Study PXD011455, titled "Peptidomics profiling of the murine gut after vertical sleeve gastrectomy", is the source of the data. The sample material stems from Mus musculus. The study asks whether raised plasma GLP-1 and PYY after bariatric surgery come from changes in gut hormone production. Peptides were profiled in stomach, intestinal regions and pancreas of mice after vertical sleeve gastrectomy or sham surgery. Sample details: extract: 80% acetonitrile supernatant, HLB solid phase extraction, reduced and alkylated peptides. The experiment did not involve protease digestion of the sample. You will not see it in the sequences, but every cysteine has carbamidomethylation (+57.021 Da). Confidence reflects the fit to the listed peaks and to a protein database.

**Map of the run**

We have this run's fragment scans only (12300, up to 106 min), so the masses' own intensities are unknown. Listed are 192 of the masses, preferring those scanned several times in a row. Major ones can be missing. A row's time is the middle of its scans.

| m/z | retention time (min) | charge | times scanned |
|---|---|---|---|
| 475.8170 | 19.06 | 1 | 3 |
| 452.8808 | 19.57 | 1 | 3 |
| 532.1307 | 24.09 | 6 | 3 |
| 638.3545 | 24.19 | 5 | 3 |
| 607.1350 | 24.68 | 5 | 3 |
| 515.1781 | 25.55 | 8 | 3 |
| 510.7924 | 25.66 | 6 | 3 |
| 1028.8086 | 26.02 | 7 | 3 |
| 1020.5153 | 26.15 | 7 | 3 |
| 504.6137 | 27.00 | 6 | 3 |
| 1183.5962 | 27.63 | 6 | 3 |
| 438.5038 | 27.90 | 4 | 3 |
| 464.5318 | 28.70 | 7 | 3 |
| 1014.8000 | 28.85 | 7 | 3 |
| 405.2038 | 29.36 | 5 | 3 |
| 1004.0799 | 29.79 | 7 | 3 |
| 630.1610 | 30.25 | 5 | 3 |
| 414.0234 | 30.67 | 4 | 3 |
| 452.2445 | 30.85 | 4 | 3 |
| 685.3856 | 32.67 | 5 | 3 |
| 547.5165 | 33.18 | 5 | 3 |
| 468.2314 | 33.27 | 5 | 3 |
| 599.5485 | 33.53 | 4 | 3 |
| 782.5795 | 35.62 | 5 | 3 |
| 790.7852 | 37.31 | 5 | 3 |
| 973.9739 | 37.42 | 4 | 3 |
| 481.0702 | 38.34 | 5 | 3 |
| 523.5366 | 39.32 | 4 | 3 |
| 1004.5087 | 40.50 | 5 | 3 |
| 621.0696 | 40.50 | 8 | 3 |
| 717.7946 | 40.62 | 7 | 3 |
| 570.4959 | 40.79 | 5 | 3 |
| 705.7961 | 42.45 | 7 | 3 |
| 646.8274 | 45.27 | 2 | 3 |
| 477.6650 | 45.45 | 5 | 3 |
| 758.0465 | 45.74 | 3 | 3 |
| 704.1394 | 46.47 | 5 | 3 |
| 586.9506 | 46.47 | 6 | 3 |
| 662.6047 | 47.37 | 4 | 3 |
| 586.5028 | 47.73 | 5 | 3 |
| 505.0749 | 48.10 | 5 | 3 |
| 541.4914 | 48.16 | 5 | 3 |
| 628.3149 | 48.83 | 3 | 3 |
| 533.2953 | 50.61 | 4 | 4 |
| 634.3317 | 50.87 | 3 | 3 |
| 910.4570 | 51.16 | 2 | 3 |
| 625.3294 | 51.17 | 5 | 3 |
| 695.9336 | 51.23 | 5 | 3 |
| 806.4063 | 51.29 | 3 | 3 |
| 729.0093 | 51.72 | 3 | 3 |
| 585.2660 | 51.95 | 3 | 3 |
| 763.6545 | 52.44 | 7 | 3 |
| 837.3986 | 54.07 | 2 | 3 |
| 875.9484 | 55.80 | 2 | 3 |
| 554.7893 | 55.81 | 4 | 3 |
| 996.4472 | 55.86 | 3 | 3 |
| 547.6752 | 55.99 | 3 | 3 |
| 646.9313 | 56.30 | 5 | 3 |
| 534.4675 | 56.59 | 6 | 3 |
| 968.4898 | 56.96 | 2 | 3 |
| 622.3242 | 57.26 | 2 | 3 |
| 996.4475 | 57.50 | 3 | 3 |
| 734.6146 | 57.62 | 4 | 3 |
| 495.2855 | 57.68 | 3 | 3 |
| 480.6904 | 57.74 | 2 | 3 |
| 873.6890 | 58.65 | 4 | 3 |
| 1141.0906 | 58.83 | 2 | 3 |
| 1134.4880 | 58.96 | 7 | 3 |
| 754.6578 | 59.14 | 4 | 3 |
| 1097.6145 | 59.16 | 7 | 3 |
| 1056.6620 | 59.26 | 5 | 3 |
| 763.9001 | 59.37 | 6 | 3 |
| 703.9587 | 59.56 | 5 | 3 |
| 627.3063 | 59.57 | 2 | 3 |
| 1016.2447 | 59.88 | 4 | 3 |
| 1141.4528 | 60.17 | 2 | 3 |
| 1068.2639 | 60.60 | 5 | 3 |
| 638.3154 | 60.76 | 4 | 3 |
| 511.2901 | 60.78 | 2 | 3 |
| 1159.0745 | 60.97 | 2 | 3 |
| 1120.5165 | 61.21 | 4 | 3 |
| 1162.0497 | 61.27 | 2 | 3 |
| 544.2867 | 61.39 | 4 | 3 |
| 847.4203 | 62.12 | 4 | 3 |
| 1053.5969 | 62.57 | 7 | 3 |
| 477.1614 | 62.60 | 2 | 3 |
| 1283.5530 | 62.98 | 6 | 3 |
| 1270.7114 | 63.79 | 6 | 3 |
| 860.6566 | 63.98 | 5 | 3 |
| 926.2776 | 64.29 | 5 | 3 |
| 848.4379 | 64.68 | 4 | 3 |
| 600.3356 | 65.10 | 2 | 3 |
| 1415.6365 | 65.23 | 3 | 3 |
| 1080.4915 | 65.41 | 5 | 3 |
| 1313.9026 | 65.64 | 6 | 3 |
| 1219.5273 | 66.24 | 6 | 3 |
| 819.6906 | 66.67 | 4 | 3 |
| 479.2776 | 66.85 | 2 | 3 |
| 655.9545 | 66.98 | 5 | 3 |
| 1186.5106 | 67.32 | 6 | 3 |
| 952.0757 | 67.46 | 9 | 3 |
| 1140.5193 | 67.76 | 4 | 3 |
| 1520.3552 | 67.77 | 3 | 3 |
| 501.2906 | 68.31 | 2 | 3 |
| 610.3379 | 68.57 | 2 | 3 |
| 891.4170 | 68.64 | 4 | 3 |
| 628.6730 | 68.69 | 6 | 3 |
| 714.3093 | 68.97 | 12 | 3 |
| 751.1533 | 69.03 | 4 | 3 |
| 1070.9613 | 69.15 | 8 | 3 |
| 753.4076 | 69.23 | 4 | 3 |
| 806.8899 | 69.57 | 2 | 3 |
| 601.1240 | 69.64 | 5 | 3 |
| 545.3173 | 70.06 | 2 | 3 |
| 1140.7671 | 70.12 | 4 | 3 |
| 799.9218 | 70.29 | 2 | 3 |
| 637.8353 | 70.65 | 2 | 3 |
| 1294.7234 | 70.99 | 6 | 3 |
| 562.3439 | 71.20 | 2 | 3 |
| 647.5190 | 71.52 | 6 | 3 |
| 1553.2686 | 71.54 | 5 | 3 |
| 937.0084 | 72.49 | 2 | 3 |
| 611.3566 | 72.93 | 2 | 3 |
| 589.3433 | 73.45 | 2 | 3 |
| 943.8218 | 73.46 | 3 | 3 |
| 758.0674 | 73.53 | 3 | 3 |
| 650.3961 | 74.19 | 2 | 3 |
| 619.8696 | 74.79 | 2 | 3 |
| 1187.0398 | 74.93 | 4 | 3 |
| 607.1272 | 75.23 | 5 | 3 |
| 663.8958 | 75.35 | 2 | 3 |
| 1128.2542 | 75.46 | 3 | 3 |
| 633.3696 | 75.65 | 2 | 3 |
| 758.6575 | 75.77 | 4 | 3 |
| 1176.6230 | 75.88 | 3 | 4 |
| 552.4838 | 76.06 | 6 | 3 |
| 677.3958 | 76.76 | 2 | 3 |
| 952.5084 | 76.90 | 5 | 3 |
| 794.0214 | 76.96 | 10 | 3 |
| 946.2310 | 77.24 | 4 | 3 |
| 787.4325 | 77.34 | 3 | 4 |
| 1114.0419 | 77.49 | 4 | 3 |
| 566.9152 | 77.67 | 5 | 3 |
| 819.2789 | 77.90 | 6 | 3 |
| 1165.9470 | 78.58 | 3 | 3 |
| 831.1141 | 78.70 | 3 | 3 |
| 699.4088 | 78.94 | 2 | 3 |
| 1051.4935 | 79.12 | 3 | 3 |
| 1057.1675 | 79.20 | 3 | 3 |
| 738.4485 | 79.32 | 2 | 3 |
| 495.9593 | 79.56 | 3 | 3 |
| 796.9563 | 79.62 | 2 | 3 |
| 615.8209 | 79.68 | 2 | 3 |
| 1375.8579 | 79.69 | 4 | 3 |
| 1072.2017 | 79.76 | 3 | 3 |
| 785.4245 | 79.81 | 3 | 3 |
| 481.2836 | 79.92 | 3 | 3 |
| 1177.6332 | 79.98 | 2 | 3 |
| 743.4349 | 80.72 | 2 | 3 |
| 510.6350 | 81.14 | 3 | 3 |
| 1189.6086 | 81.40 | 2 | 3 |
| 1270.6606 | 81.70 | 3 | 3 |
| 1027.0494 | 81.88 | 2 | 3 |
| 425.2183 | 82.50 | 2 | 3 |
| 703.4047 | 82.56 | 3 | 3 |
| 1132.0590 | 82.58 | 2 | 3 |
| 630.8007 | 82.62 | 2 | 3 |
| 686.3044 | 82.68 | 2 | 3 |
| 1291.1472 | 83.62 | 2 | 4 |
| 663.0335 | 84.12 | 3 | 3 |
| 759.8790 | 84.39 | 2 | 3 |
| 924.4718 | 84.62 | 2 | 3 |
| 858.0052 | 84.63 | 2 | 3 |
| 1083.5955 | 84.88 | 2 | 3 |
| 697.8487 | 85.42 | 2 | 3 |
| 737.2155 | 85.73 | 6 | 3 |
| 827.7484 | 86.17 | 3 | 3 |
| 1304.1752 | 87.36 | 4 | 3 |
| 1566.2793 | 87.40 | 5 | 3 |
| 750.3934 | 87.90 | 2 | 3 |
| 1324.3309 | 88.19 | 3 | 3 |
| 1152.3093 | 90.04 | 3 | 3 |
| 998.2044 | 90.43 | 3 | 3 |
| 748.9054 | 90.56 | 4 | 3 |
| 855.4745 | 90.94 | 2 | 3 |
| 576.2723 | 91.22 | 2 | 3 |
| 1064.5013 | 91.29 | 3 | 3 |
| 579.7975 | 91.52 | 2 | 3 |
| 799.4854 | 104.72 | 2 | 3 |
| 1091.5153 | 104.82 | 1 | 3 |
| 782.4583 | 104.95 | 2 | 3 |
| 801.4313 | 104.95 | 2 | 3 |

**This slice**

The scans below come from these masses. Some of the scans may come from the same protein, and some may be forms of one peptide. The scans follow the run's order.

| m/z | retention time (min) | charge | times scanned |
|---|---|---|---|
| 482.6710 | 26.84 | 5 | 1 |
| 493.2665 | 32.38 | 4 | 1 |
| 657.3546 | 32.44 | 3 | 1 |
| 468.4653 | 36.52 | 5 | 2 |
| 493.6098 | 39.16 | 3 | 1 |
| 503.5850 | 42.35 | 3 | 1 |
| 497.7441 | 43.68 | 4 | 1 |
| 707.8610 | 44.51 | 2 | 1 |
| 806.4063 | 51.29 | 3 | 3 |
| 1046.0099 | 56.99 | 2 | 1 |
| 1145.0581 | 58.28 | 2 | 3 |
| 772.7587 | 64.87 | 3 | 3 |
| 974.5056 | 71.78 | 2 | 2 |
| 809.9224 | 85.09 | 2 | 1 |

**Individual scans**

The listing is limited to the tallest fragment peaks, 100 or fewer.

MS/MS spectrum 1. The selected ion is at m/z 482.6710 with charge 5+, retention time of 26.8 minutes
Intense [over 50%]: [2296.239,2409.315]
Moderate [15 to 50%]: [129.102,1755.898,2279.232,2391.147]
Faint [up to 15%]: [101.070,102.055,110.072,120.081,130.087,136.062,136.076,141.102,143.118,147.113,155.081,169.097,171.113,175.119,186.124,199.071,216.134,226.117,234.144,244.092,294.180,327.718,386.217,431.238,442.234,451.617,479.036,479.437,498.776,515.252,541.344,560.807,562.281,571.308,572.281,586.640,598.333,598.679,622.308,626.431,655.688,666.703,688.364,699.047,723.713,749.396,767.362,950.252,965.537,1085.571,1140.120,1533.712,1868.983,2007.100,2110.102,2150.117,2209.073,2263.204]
Candidate: LGKNKLFQREPSAQHRWVSK
Certainty: good, 90%
Fragment assignments:
101.070  imm Q
102.055  imm E
110.072  imm H
120.081  imm F
129.102  y1-H2O
130.087  y1-NH3
141.102  b3-H2O++
143.118  a2
147.113  y1
171.113  b2
216.134  y2-H2O
234.144  y2
327.718  b6++
442.234  y11+++
541.344  b5
1755.898  y14
1868.983  y15
2263.204  b19
2296.239  y19
2409.315  precursor

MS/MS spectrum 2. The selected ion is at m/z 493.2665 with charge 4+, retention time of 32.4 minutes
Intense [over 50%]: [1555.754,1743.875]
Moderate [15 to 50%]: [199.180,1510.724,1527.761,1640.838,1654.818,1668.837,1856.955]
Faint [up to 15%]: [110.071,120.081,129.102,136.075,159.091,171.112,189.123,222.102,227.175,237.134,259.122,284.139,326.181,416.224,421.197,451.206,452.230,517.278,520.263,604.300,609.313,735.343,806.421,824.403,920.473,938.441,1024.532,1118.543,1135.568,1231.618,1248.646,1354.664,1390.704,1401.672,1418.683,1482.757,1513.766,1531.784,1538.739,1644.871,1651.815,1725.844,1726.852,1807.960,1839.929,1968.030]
Candidate: IIGGFKCKKNSQPWHVA
Certainty: firm, 99%
Fragment assignments:
110.071  imm H
120.081  imm F
159.091  imm W
171.112  y2-H2O
189.123  y2
199.180  a2
227.175  b2
237.134  internal-HV
284.139  internal-PW
326.181  y3
421.197  internal-PWH
452.230  y11+++
520.263  internal-PWHV
609.313  y5
824.403  y7
920.473  y16-NH3++
938.441  y8
1354.664  y11
1482.757  y12
1644.871  b14
1668.837  y14-H2O
1726.852  y15-NH3
1743.875  y15
1839.929  y16-NH3
1856.955  y16

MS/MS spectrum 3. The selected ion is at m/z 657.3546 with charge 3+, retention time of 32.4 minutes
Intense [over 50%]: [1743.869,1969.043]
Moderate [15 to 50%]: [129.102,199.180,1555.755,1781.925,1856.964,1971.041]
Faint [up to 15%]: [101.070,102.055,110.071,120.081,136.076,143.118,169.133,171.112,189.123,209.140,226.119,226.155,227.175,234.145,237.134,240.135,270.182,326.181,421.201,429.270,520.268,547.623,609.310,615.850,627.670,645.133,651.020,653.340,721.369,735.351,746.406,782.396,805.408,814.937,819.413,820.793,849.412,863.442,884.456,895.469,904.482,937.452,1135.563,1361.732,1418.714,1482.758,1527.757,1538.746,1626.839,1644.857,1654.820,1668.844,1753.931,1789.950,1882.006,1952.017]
Same neutral mass as scan 2, in a different charge state and at about the same time. The peaks in common include scan 2's b2, b14, y2, y3, y5, y12, y15 and y16.
Candidate: IIGGFKCKKNSQPWHVA
Certainty: good, 90%
Fragment assignments:
101.070  imm Q
110.071  imm H
120.081  imm F
171.112  y2-H2O
189.123  y2
199.180  a2
227.175  b2
326.181  y3
520.268  internal-PWHV
609.310  y5
863.442  y15-H2O++
1361.732  b12
1482.758  y12
1626.839  b14-H2O
1644.857  b14
1668.844  y14-H2O
1743.869  y15
1753.931  a15
1781.925  b15
1856.964  y16

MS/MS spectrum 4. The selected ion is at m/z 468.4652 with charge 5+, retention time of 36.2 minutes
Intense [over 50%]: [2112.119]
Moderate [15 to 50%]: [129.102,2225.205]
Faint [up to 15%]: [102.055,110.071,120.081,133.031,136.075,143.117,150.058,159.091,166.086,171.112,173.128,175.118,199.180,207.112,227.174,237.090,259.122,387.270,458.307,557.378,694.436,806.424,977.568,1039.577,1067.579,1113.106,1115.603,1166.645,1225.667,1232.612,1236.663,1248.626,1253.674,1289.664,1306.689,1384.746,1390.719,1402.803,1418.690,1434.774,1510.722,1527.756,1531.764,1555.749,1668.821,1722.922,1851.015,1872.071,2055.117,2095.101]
Compared with scan 3, this peptide measures about 368.25 Da heavier. The peaks in common include scan 3's b2. Moved by the same mass: scan 3's y2 to 557.378 (y5 here), y3 to 694.436 (y6 here), y5 to 977.568 (y8 here), y12 to 1851.015 (y15 here), y15 to 2112.119 (y18 here).
Candidate: IIGGFKCKKNSQPWHVAVLR
Certainty: firm, 99%
Fragment assignments:
110.071  imm H
120.081  imm F
143.117  internal-IG-CO
159.091  imm W
171.112  internal-IG
175.118  y1
199.180  a2
227.174  b2
387.270  y3
458.307  y4
557.378  y5
694.436  y6
977.568  y8
1113.106  y19++
1289.664  y11-NH3
1306.689  y11
1722.922  y14
1851.015  y15
2055.117  y17
2095.101  y18-NH3
2112.119  y18
2225.205  y19

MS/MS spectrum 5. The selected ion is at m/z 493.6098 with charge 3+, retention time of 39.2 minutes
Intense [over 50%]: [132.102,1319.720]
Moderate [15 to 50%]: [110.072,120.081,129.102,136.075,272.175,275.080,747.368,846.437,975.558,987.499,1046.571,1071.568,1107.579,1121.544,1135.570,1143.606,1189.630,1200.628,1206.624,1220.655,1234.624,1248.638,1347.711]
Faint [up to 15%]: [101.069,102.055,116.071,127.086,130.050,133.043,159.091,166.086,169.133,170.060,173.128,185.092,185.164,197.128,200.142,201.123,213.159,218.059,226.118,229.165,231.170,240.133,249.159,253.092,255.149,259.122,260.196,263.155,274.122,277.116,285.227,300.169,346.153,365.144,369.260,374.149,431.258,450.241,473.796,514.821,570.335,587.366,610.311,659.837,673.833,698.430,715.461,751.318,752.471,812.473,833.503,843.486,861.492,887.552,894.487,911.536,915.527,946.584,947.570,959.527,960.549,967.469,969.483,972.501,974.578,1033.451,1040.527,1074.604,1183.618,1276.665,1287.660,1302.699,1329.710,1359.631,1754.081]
Candidate: VLRSNKYICGGVL
Certainty: firm, 99%
Fragment assignments:
132.102  y1
133.043  imm C(cam)
136.075  imm Y
185.164  a2
213.159  b2
231.170  y2
275.080  internal-CGG
369.260  b3
374.149  internal-CGGV
570.335  b5
698.430  b6
833.503  a7
843.486  b7-H2O
861.492  b7
946.584  a8
974.578  b8
1220.655  a11
1248.638  b11
1319.720  a12
1329.710  b12-H2O
1347.711  b12

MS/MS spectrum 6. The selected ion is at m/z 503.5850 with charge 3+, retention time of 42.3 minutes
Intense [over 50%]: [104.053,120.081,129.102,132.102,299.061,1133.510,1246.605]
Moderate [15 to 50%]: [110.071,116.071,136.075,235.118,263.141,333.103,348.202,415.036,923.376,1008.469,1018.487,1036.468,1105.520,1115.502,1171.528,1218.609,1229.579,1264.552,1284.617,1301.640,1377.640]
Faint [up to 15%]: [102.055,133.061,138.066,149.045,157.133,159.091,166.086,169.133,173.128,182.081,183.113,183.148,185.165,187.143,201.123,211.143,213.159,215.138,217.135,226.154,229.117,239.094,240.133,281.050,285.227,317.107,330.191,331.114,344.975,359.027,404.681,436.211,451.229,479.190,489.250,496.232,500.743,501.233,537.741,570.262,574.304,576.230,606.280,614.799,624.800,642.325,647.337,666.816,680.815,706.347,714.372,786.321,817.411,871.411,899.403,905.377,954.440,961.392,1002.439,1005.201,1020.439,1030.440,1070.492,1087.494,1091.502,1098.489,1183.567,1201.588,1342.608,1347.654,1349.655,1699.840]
Candidate: IPHPEDKSNDLML
Certainty: firm, 99%
Fragment assignments:
102.055  imm E
104.053  imm M
110.071  imm H
132.102  y1
183.148  a2
211.143  b2
263.141  y2
317.107  internal-SND
330.191  b3-H2O
348.202  b3
479.190  internal-HPED
500.743  b9-H2O++
501.233  b9-NH3++
614.799  b11-H2O++
680.815  b12-NH3++
817.411  b7
1018.487  b9
1105.520  a10
1115.502  b10-H2O
1133.510  b10
1218.609  a11
1229.579  b11-NH3
1246.605  b11
1349.655  a12
1377.640  b12

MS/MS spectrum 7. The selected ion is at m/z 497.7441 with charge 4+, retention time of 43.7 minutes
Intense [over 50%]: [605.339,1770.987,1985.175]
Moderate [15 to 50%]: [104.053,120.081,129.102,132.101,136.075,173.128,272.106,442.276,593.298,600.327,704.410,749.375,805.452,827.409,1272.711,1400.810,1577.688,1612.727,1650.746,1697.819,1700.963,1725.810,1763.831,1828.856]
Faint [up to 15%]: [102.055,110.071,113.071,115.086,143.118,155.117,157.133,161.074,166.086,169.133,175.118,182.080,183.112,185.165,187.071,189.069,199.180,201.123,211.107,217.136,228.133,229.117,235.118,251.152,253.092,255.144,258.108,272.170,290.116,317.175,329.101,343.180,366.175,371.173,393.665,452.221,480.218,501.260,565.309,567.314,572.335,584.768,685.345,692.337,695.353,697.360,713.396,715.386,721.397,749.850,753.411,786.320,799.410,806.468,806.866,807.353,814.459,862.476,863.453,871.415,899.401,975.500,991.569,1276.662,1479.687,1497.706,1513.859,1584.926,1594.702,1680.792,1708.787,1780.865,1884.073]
Compared with scan 6, this peptide measures about 479.21 Da heavier. The peaks in common include scan 6's y1. Moved by the same mass: that scan's b3 to 827.409 (b7 here), b9 to 1497.706 (b13 here), b10 to 1612.727 (b14 here), b11 to 1725.810 (b15 here).
Candidate: LNDHIPHPEDKSNDLML
Certainty: firm, 99%
Fragment assignments:
102.055  imm E
104.053  imm M
110.071  imm H
132.101  y1
211.107  b2-NH3
228.133  b2
452.221  a4
480.218  b4
565.309  a5
584.768  b10++
593.298  b5
806.866  b14++
827.409  b7
1479.687  b13-H2O
1497.706  b13
1594.702  b14-H2O
1612.727  b14
1697.819  a15
1708.787  b15-NH3
1725.810  b15

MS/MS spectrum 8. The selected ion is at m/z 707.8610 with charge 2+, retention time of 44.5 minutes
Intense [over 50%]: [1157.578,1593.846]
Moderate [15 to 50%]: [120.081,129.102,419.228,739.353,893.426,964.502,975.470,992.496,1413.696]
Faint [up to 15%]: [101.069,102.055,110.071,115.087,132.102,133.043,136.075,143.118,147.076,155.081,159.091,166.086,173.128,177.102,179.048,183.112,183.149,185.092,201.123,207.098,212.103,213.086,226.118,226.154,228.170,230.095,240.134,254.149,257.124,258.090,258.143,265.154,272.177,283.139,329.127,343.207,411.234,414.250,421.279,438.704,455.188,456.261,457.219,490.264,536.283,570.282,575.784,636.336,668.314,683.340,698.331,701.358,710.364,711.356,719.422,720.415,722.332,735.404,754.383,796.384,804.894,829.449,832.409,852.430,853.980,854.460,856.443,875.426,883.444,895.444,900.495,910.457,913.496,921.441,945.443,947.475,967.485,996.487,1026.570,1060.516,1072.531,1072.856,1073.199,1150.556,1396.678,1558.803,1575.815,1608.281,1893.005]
Candidate: GSIPCAKPNAPGVF
Certainty: firm, 99%
Fragment assignments:
120.081  imm F
133.043  imm C(cam)
166.086  y1
226.118  internal-APG
240.134  b3-H2O
254.149  internal-PGV
258.143  b3
265.154  y2
283.139  internal-PNA
329.127  internal-PCA
411.234  internal-AKPN
419.228  y4
457.219  internal-PCAK
490.264  y5
536.283  internal-PNAPGV
575.784  b12++
668.314  internal-PCAKPN
701.358  y7
829.449  y8
900.495  y9
996.487  b10
1060.516  y10
1150.556  b12
1157.578  y11

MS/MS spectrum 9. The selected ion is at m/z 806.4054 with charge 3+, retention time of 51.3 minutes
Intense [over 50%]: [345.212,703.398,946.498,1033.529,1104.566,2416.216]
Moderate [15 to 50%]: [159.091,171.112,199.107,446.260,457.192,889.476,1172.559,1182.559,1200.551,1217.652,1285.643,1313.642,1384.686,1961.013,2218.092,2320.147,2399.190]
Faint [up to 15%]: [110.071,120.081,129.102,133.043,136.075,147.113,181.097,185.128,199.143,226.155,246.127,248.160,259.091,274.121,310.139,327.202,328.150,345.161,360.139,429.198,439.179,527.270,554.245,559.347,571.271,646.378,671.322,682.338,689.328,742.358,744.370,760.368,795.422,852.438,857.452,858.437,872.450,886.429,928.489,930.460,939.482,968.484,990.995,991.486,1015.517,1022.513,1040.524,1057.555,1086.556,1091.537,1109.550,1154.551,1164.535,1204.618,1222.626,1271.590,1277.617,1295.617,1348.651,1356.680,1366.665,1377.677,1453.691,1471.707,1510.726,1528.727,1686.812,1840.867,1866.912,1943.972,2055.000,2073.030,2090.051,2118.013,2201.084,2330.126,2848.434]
Candidate: PTEEPKLGSTCLASGWGSITPTK
Certainty: firm, 99%
Fragment assignments:
129.102  y1-H2O
133.043  imm C(cam)
147.113  y1
159.091  imm W
171.112  a2
181.097  b2-H2O
185.128  internal-LA
199.107  b2
226.155  internal-PK
246.127  internal-CL-CO
248.160  y2
259.091  internal-EE
274.121  internal-CL
310.139  b3-H2O
327.202  y3-H2O
328.150  b3
345.161  internal-CLA
345.212  y3
360.139  internal-TEE
429.198  a4
439.179  b4-H2O
446.260  y4
457.192  b4
554.245  b5
559.347  y5
646.378  y6
682.338  b6
703.398  y7
795.422  b7
852.438  b8
872.450  y8-NH3
889.476  y8
928.489  y9-H2O
939.482  b9
946.498  y9
1015.517  y10-H2O
1022.513  b10-H2O
1033.529  y10
1040.524  b10
1086.556  y11-H2O
1104.566  y11
1172.559  a11
1200.551  b11
1217.652  y12
1285.643  a12
1295.617  b12-H2O
1313.642  b12
1356.680  a13
1366.665  b13-H2O
1377.677  y13
1384.686  b13
1453.691  b14-H2O
1471.707  b14
1510.726  b15-H2O
1528.727  b15
1840.867  b18-H2O
1943.972  y19-NH3
1961.013  y19
2055.000  b20-H2O
2090.051  y20
2201.084  y21-H2O
2320.147  y22

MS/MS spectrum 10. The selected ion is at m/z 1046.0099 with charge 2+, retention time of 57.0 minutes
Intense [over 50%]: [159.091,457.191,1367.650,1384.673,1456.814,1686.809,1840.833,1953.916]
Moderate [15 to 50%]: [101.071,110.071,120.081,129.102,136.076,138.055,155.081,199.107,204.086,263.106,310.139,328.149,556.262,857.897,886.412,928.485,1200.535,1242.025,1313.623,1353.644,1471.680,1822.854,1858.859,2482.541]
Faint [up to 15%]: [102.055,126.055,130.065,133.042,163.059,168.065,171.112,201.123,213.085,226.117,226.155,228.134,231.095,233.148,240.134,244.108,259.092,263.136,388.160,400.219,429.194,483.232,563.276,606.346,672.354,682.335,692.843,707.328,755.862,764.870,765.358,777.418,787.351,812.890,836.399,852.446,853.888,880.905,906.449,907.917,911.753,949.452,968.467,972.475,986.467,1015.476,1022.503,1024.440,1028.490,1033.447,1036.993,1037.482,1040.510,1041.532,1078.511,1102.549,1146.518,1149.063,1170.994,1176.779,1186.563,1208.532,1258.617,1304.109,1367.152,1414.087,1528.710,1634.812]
Relative to scan 9, this peptide measures about 326.19 Da lighter. Recurring here: scan 9's b6, b8, b10, b11, b12, b13, b14 and b15. Moved by the same mass: scan 9's y8 to 563.276 (y5 here), y10 to 707.328 (y7 here), y19 to 1634.812 (y16 here).
Candidate: PTEEPKLGSTCLASGWGSIT
Certainty: firm, 99%
Fragment assignments:
102.055  y1-H2O
133.042  imm C(cam)
159.091  imm W
171.112  a2
199.107  b2
201.123  internal-SI
213.085  internal-TE-H2O
226.155  internal-PK
231.095  internal-TE
233.148  y2
244.108  internal-GW
259.092  internal-EE
310.139  b3-H2O
328.149  b3
388.160  internal-SGWG
429.194  a4
457.191  b4
563.276  y5
682.335  b6
692.843  b13++
707.328  y7
755.862  b15-H2O++
764.870  b15++
777.418  b7-H2O
852.446  b8
857.897  b16++
886.412  b17++
986.467  b19++
1022.503  b10-H2O
1036.993  precursor-H2O++
1037.482  precursor-NH3++
1040.510  b10
1200.535  b11
1313.623  b12
1367.650  b13-NH3
1384.673  b13
1471.680  b14
1528.710  b15
1634.812  y16
1840.833  b18-H2O
1858.859  b18
1953.916  b19-H2O

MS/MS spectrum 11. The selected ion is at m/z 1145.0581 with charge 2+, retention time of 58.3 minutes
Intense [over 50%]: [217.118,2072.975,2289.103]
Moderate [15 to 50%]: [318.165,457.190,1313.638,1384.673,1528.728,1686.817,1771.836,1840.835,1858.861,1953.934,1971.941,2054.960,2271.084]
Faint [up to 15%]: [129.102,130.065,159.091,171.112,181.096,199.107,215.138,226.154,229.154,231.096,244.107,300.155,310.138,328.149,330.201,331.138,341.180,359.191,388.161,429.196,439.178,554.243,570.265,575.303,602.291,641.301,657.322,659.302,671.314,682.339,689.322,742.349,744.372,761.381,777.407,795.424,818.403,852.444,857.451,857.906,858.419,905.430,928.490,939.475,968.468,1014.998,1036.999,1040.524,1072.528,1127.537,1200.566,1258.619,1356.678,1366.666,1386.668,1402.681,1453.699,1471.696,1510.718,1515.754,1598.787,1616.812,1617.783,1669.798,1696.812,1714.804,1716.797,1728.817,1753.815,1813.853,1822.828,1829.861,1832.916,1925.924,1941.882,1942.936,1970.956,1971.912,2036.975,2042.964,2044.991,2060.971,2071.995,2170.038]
Compared with scan 9, this peptide measures about 128.09 Da lighter. Recurring here: that scan's b7, b8, b9, b10, b12, b13, b14 and b15. Moved by the same mass: that scan's y3 to 217.118 (y2 here), y4 to 318.165 (y3 here), y7 to 575.303 (y6 here), y8 to 761.381 (y7 here), y9 to 818.403 (y8 here).
Candidate: PTEEPKLGSTCLASGWGSITPT
Certainty: firm, 99%
Fragment assignments:
159.091  imm W
171.112  a2
181.096  b2-H2O
199.107  b2
215.138  internal-IT
217.118  y2
226.154  internal-PK
231.096  internal-TE
244.107  internal-GW
300.155  a3
310.138  b3-H2O
318.165  y3
328.149  b3
331.138  internal-SGW
359.191  internal-LGST
388.161  internal-SGWG
429.196  a4
439.178  b4-H2O
457.190  b4
554.243  b5
575.303  y6
657.322  b12++
682.339  b6
761.381  y7
777.407  b7-H2O
795.424  b7
818.403  y8
852.444  b8
857.906  b16++
905.430  y9
939.475  b9
1036.999  b20++
1040.524  b10
1313.638  b12
1356.678  a13
1366.666  b13-H2O
1384.673  b13
1453.699  b14-H2O
1471.696  b14
1510.718  b15-H2O
1528.728  b15
1686.817  a16
1714.804  b16
1753.815  b17-H2O
1771.836  b17
1832.916  y18
1840.835  b18-H2O
1858.861  b18
1953.934  b19-H2O
1971.941  b19
2044.991  a20
2072.975  b20
2170.038  b21
2289.103  precursor

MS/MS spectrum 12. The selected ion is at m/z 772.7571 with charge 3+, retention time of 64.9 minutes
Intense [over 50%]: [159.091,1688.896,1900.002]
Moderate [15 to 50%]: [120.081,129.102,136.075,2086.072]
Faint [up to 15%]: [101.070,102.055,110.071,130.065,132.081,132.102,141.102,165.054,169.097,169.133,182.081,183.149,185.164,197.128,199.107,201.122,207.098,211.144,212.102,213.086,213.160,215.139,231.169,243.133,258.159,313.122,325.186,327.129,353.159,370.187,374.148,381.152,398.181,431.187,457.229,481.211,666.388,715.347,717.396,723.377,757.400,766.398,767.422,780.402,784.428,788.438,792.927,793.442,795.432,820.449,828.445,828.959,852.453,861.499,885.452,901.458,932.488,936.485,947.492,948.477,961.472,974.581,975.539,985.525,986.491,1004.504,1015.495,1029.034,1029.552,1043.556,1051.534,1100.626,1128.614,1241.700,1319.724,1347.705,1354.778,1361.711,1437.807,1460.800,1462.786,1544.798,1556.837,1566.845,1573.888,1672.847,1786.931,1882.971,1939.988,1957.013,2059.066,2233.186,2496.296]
Compared with scan 5, this peptide measures about 837.44 Da heavier. The peaks in common include scan 5's b2, b7, b8, b12, y1 and y2. Shifted by that mass: scan 5's b11 to 2086.072 (b18 here).
Candidate: VLRSNKYICGGVLLDPNWVL
Certainty: firm, 99%
Fragment assignments:
132.102  y1
136.075  imm Y
159.091  imm W
185.164  a2
212.102  internal-PN
213.086  internal-DP
213.160  b2
231.169  y2
327.129  internal-DPN
374.148  internal-CGGV
398.181  internal-PNW
861.499  b7
974.581  b8
1043.556  b18++
1319.724  a12
1347.705  b12
1460.800  b13
1556.837  b14-NH3
1573.888  b14
1688.896  b15
1882.971  b17-NH3
1900.002  b17
2086.072  b18

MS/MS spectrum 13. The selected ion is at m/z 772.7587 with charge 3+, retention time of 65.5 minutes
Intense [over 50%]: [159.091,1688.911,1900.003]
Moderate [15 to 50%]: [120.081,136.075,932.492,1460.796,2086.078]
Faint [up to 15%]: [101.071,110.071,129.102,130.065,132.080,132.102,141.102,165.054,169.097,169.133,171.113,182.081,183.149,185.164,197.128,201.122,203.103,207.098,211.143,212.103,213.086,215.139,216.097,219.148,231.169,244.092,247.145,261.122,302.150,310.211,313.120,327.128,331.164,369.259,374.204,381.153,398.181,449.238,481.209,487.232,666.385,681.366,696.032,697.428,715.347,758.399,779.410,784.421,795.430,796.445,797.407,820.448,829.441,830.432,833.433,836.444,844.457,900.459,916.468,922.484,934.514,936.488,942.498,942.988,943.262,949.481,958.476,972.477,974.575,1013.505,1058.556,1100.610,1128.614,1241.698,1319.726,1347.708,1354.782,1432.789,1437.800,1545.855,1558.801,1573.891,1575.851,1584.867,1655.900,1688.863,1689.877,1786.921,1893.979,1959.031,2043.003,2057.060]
The same precursor as scan 12. Shared peaks include that scan's b12, b13, b14, b15, b17, b18, y1 and y2.
Candidate: VLRSNKYICGGVLLDPNWVL
Certainty: good, 90%
Fragment assignments:
132.102  y1
136.075  imm Y
159.091  imm W
185.164  a2
212.103  internal-PN
213.086  internal-DP
231.169  y2
327.128  internal-DPN
369.259  b3
398.181  internal-PNW
836.444  b15-NH3++
844.457  b7-NH3
974.575  b8
1319.726  a12
1347.708  b12
1460.796  b13
1573.891  b14
1688.911  b15
1900.003  b17
2086.078  b18

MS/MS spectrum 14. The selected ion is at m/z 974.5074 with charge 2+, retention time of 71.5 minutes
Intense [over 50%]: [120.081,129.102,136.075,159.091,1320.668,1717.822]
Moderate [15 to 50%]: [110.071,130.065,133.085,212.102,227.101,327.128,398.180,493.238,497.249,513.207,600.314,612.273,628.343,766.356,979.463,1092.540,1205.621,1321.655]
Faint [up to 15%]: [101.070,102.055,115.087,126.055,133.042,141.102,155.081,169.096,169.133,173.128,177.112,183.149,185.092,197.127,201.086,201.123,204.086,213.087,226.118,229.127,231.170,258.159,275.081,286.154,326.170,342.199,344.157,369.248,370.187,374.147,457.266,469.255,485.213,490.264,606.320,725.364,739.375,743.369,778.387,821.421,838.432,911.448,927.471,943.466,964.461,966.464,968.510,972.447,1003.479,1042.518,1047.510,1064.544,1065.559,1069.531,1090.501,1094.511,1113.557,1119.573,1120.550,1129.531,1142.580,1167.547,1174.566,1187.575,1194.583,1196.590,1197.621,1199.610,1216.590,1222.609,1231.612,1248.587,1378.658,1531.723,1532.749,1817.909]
Against scan 12, this peptide measures about 368.25 Da lighter. Shared peaks include that scan's y2. Moved by the same mass: that scan's b7 to 493.238 (b4 here), b8 to 606.320 (b5 here), b12 to 979.463 (b9 here), b13 to 1092.540 (b10 here), b14 to 1205.621 (b11 here).
Candidate: SNKYICGGVLLDPNWVL
Certainty: firm, 99%
Fragment assignments:
133.042  imm C(cam)
136.075  imm Y
159.091  imm W
231.170  y2
275.081  internal-CGG
326.170  internal-LDP
327.128  internal-DPN
342.199  internal-LLD
374.147  internal-CGGV
398.180  internal-PNW
493.238  b4
497.249  internal-PNWV
513.207  internal-DPNW
606.320  b5
628.343  y5
725.364  y6-H2O
743.369  y6
766.356  b6
838.432  y7-H2O
979.463  b9
1064.544  a10
1092.540  b10
1205.621  b11
1320.668  b12
1531.723  b14
1717.822  b15

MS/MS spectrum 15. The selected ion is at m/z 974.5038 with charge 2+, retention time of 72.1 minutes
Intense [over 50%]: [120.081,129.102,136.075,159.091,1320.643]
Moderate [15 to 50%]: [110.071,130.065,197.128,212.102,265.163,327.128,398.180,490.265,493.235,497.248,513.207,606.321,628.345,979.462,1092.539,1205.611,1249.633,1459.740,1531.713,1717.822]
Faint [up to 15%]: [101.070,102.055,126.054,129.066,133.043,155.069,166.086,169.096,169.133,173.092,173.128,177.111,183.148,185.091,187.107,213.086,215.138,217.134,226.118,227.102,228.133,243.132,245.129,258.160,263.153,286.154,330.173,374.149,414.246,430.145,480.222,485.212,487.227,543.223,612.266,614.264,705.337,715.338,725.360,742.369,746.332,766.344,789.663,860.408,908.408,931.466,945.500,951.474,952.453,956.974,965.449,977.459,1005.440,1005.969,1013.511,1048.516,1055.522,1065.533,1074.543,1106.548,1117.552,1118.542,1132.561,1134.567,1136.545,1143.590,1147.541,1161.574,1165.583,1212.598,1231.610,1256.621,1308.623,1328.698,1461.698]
Same precursor as scan 14. Shared peaks include scan 14's b6, b9, b10, b11, b12, b14, b15 and y5.
Candidate: SNKYICGGVLLDPNWVL
Certainty: firm, 99%
Fragment assignments:
133.043  imm C(cam)
136.075  imm Y
159.091  imm W
327.128  internal-DPN
330.173  b3
398.180  internal-PNW
493.235  b4
497.248  internal-PNWV
513.207  internal-DPNW
606.321  b5
628.345  y5
725.360  y6-H2O
766.344  b6
979.462  b9
1074.543  b10-H2O
1092.539  b10
1205.611  b11
1320.643  b12
1531.713  b14
1717.822  b15

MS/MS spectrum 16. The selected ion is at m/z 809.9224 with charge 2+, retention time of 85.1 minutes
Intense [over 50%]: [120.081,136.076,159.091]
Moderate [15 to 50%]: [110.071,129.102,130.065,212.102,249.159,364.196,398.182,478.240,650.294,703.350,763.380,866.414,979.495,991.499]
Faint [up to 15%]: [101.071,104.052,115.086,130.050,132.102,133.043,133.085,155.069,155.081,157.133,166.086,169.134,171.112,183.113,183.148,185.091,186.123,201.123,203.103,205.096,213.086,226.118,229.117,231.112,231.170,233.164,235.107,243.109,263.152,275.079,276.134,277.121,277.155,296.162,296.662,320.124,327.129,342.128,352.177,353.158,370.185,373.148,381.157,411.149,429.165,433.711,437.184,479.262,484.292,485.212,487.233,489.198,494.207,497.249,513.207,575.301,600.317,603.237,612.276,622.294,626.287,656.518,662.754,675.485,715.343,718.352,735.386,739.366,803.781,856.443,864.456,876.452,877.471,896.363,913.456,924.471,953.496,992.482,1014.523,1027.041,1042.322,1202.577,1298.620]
Candidate: YLCGGVLLDPNWVL
Certainty: tentative, 50%
Alternative assignments: YICGGVLLDPNWVL (tentative, 50%)
Fragment assignments for the leading candidate:
132.102  y1
133.043  imm C(cam)
136.076  imm Y
159.091  imm W
231.170  y2
249.159  a2
275.079  internal-CGG
277.155  b2
327.129  internal-DPN
398.182  internal-PNW
437.184  b3
494.207  b4
497.249  internal-PNWV
513.207  internal-DPNW
650.294  b6
735.386  a7
763.380  b7
856.443  y7
876.452  b8
991.499  b9
1202.577  b11

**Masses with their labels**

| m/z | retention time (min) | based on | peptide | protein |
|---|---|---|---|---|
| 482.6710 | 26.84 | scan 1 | LGKNKLFQREPSAQHRWVSK | Klk1b27 (or a close relative) |
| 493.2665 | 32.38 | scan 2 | IIGGFKCKKNSQPWHVA | Klk1b27 |
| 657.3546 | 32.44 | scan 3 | IIGGFKCKKNSQPWHVA | Klk1b27 |
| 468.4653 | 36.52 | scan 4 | IIGGFKCKKNSQPWHVAVLR | Klk1b27 |
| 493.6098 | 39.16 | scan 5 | VLRSNKYICGGVL | Klk1b27 |
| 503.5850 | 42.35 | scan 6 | IPHPEDKSNDLML | Klk1b27 |
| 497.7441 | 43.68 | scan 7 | LNDHIPHPEDKSNDLML | Klk1b27 |
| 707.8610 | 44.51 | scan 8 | GSIPCAKPNAPGVF | Klk1b27 |
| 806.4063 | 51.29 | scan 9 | PTEEPKLGSTCLASGWGSITPTK | Klk1b27 (or a close relative) |
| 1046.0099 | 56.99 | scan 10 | PTEEPKLGSTCLASGWGSIT | Klk1b27 (or a close relative) |
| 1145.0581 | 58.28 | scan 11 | PTEEPKLGSTCLASGWGSITPT | Klk1b27 (or a close relative) |
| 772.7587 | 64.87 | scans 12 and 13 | VLRSNKYICGGVLLDPNWVL | Klk1b27 |
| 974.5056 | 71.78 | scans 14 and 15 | SNKYICGGVLLDPNWVL | Klk1b27 |
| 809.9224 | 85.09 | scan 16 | YLCGGVLLDPNWVL (I or L uncertain) | Klk1b27 (or a close relative) |

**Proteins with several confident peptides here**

- Scans 1, 2, 3, 4, 5, 6, 7, 8, 9, 10, 11, 12, 13, 14, 15 and 16: 13 peptides of Kallikrein 1-related peptidase b27 (Klk1b27, Q9JM71). These scans cover residues 25-61, 78-97, 109-125, 144-166 and 232-245 of its 263 residues. 5 of the peptides could also come from a close relative.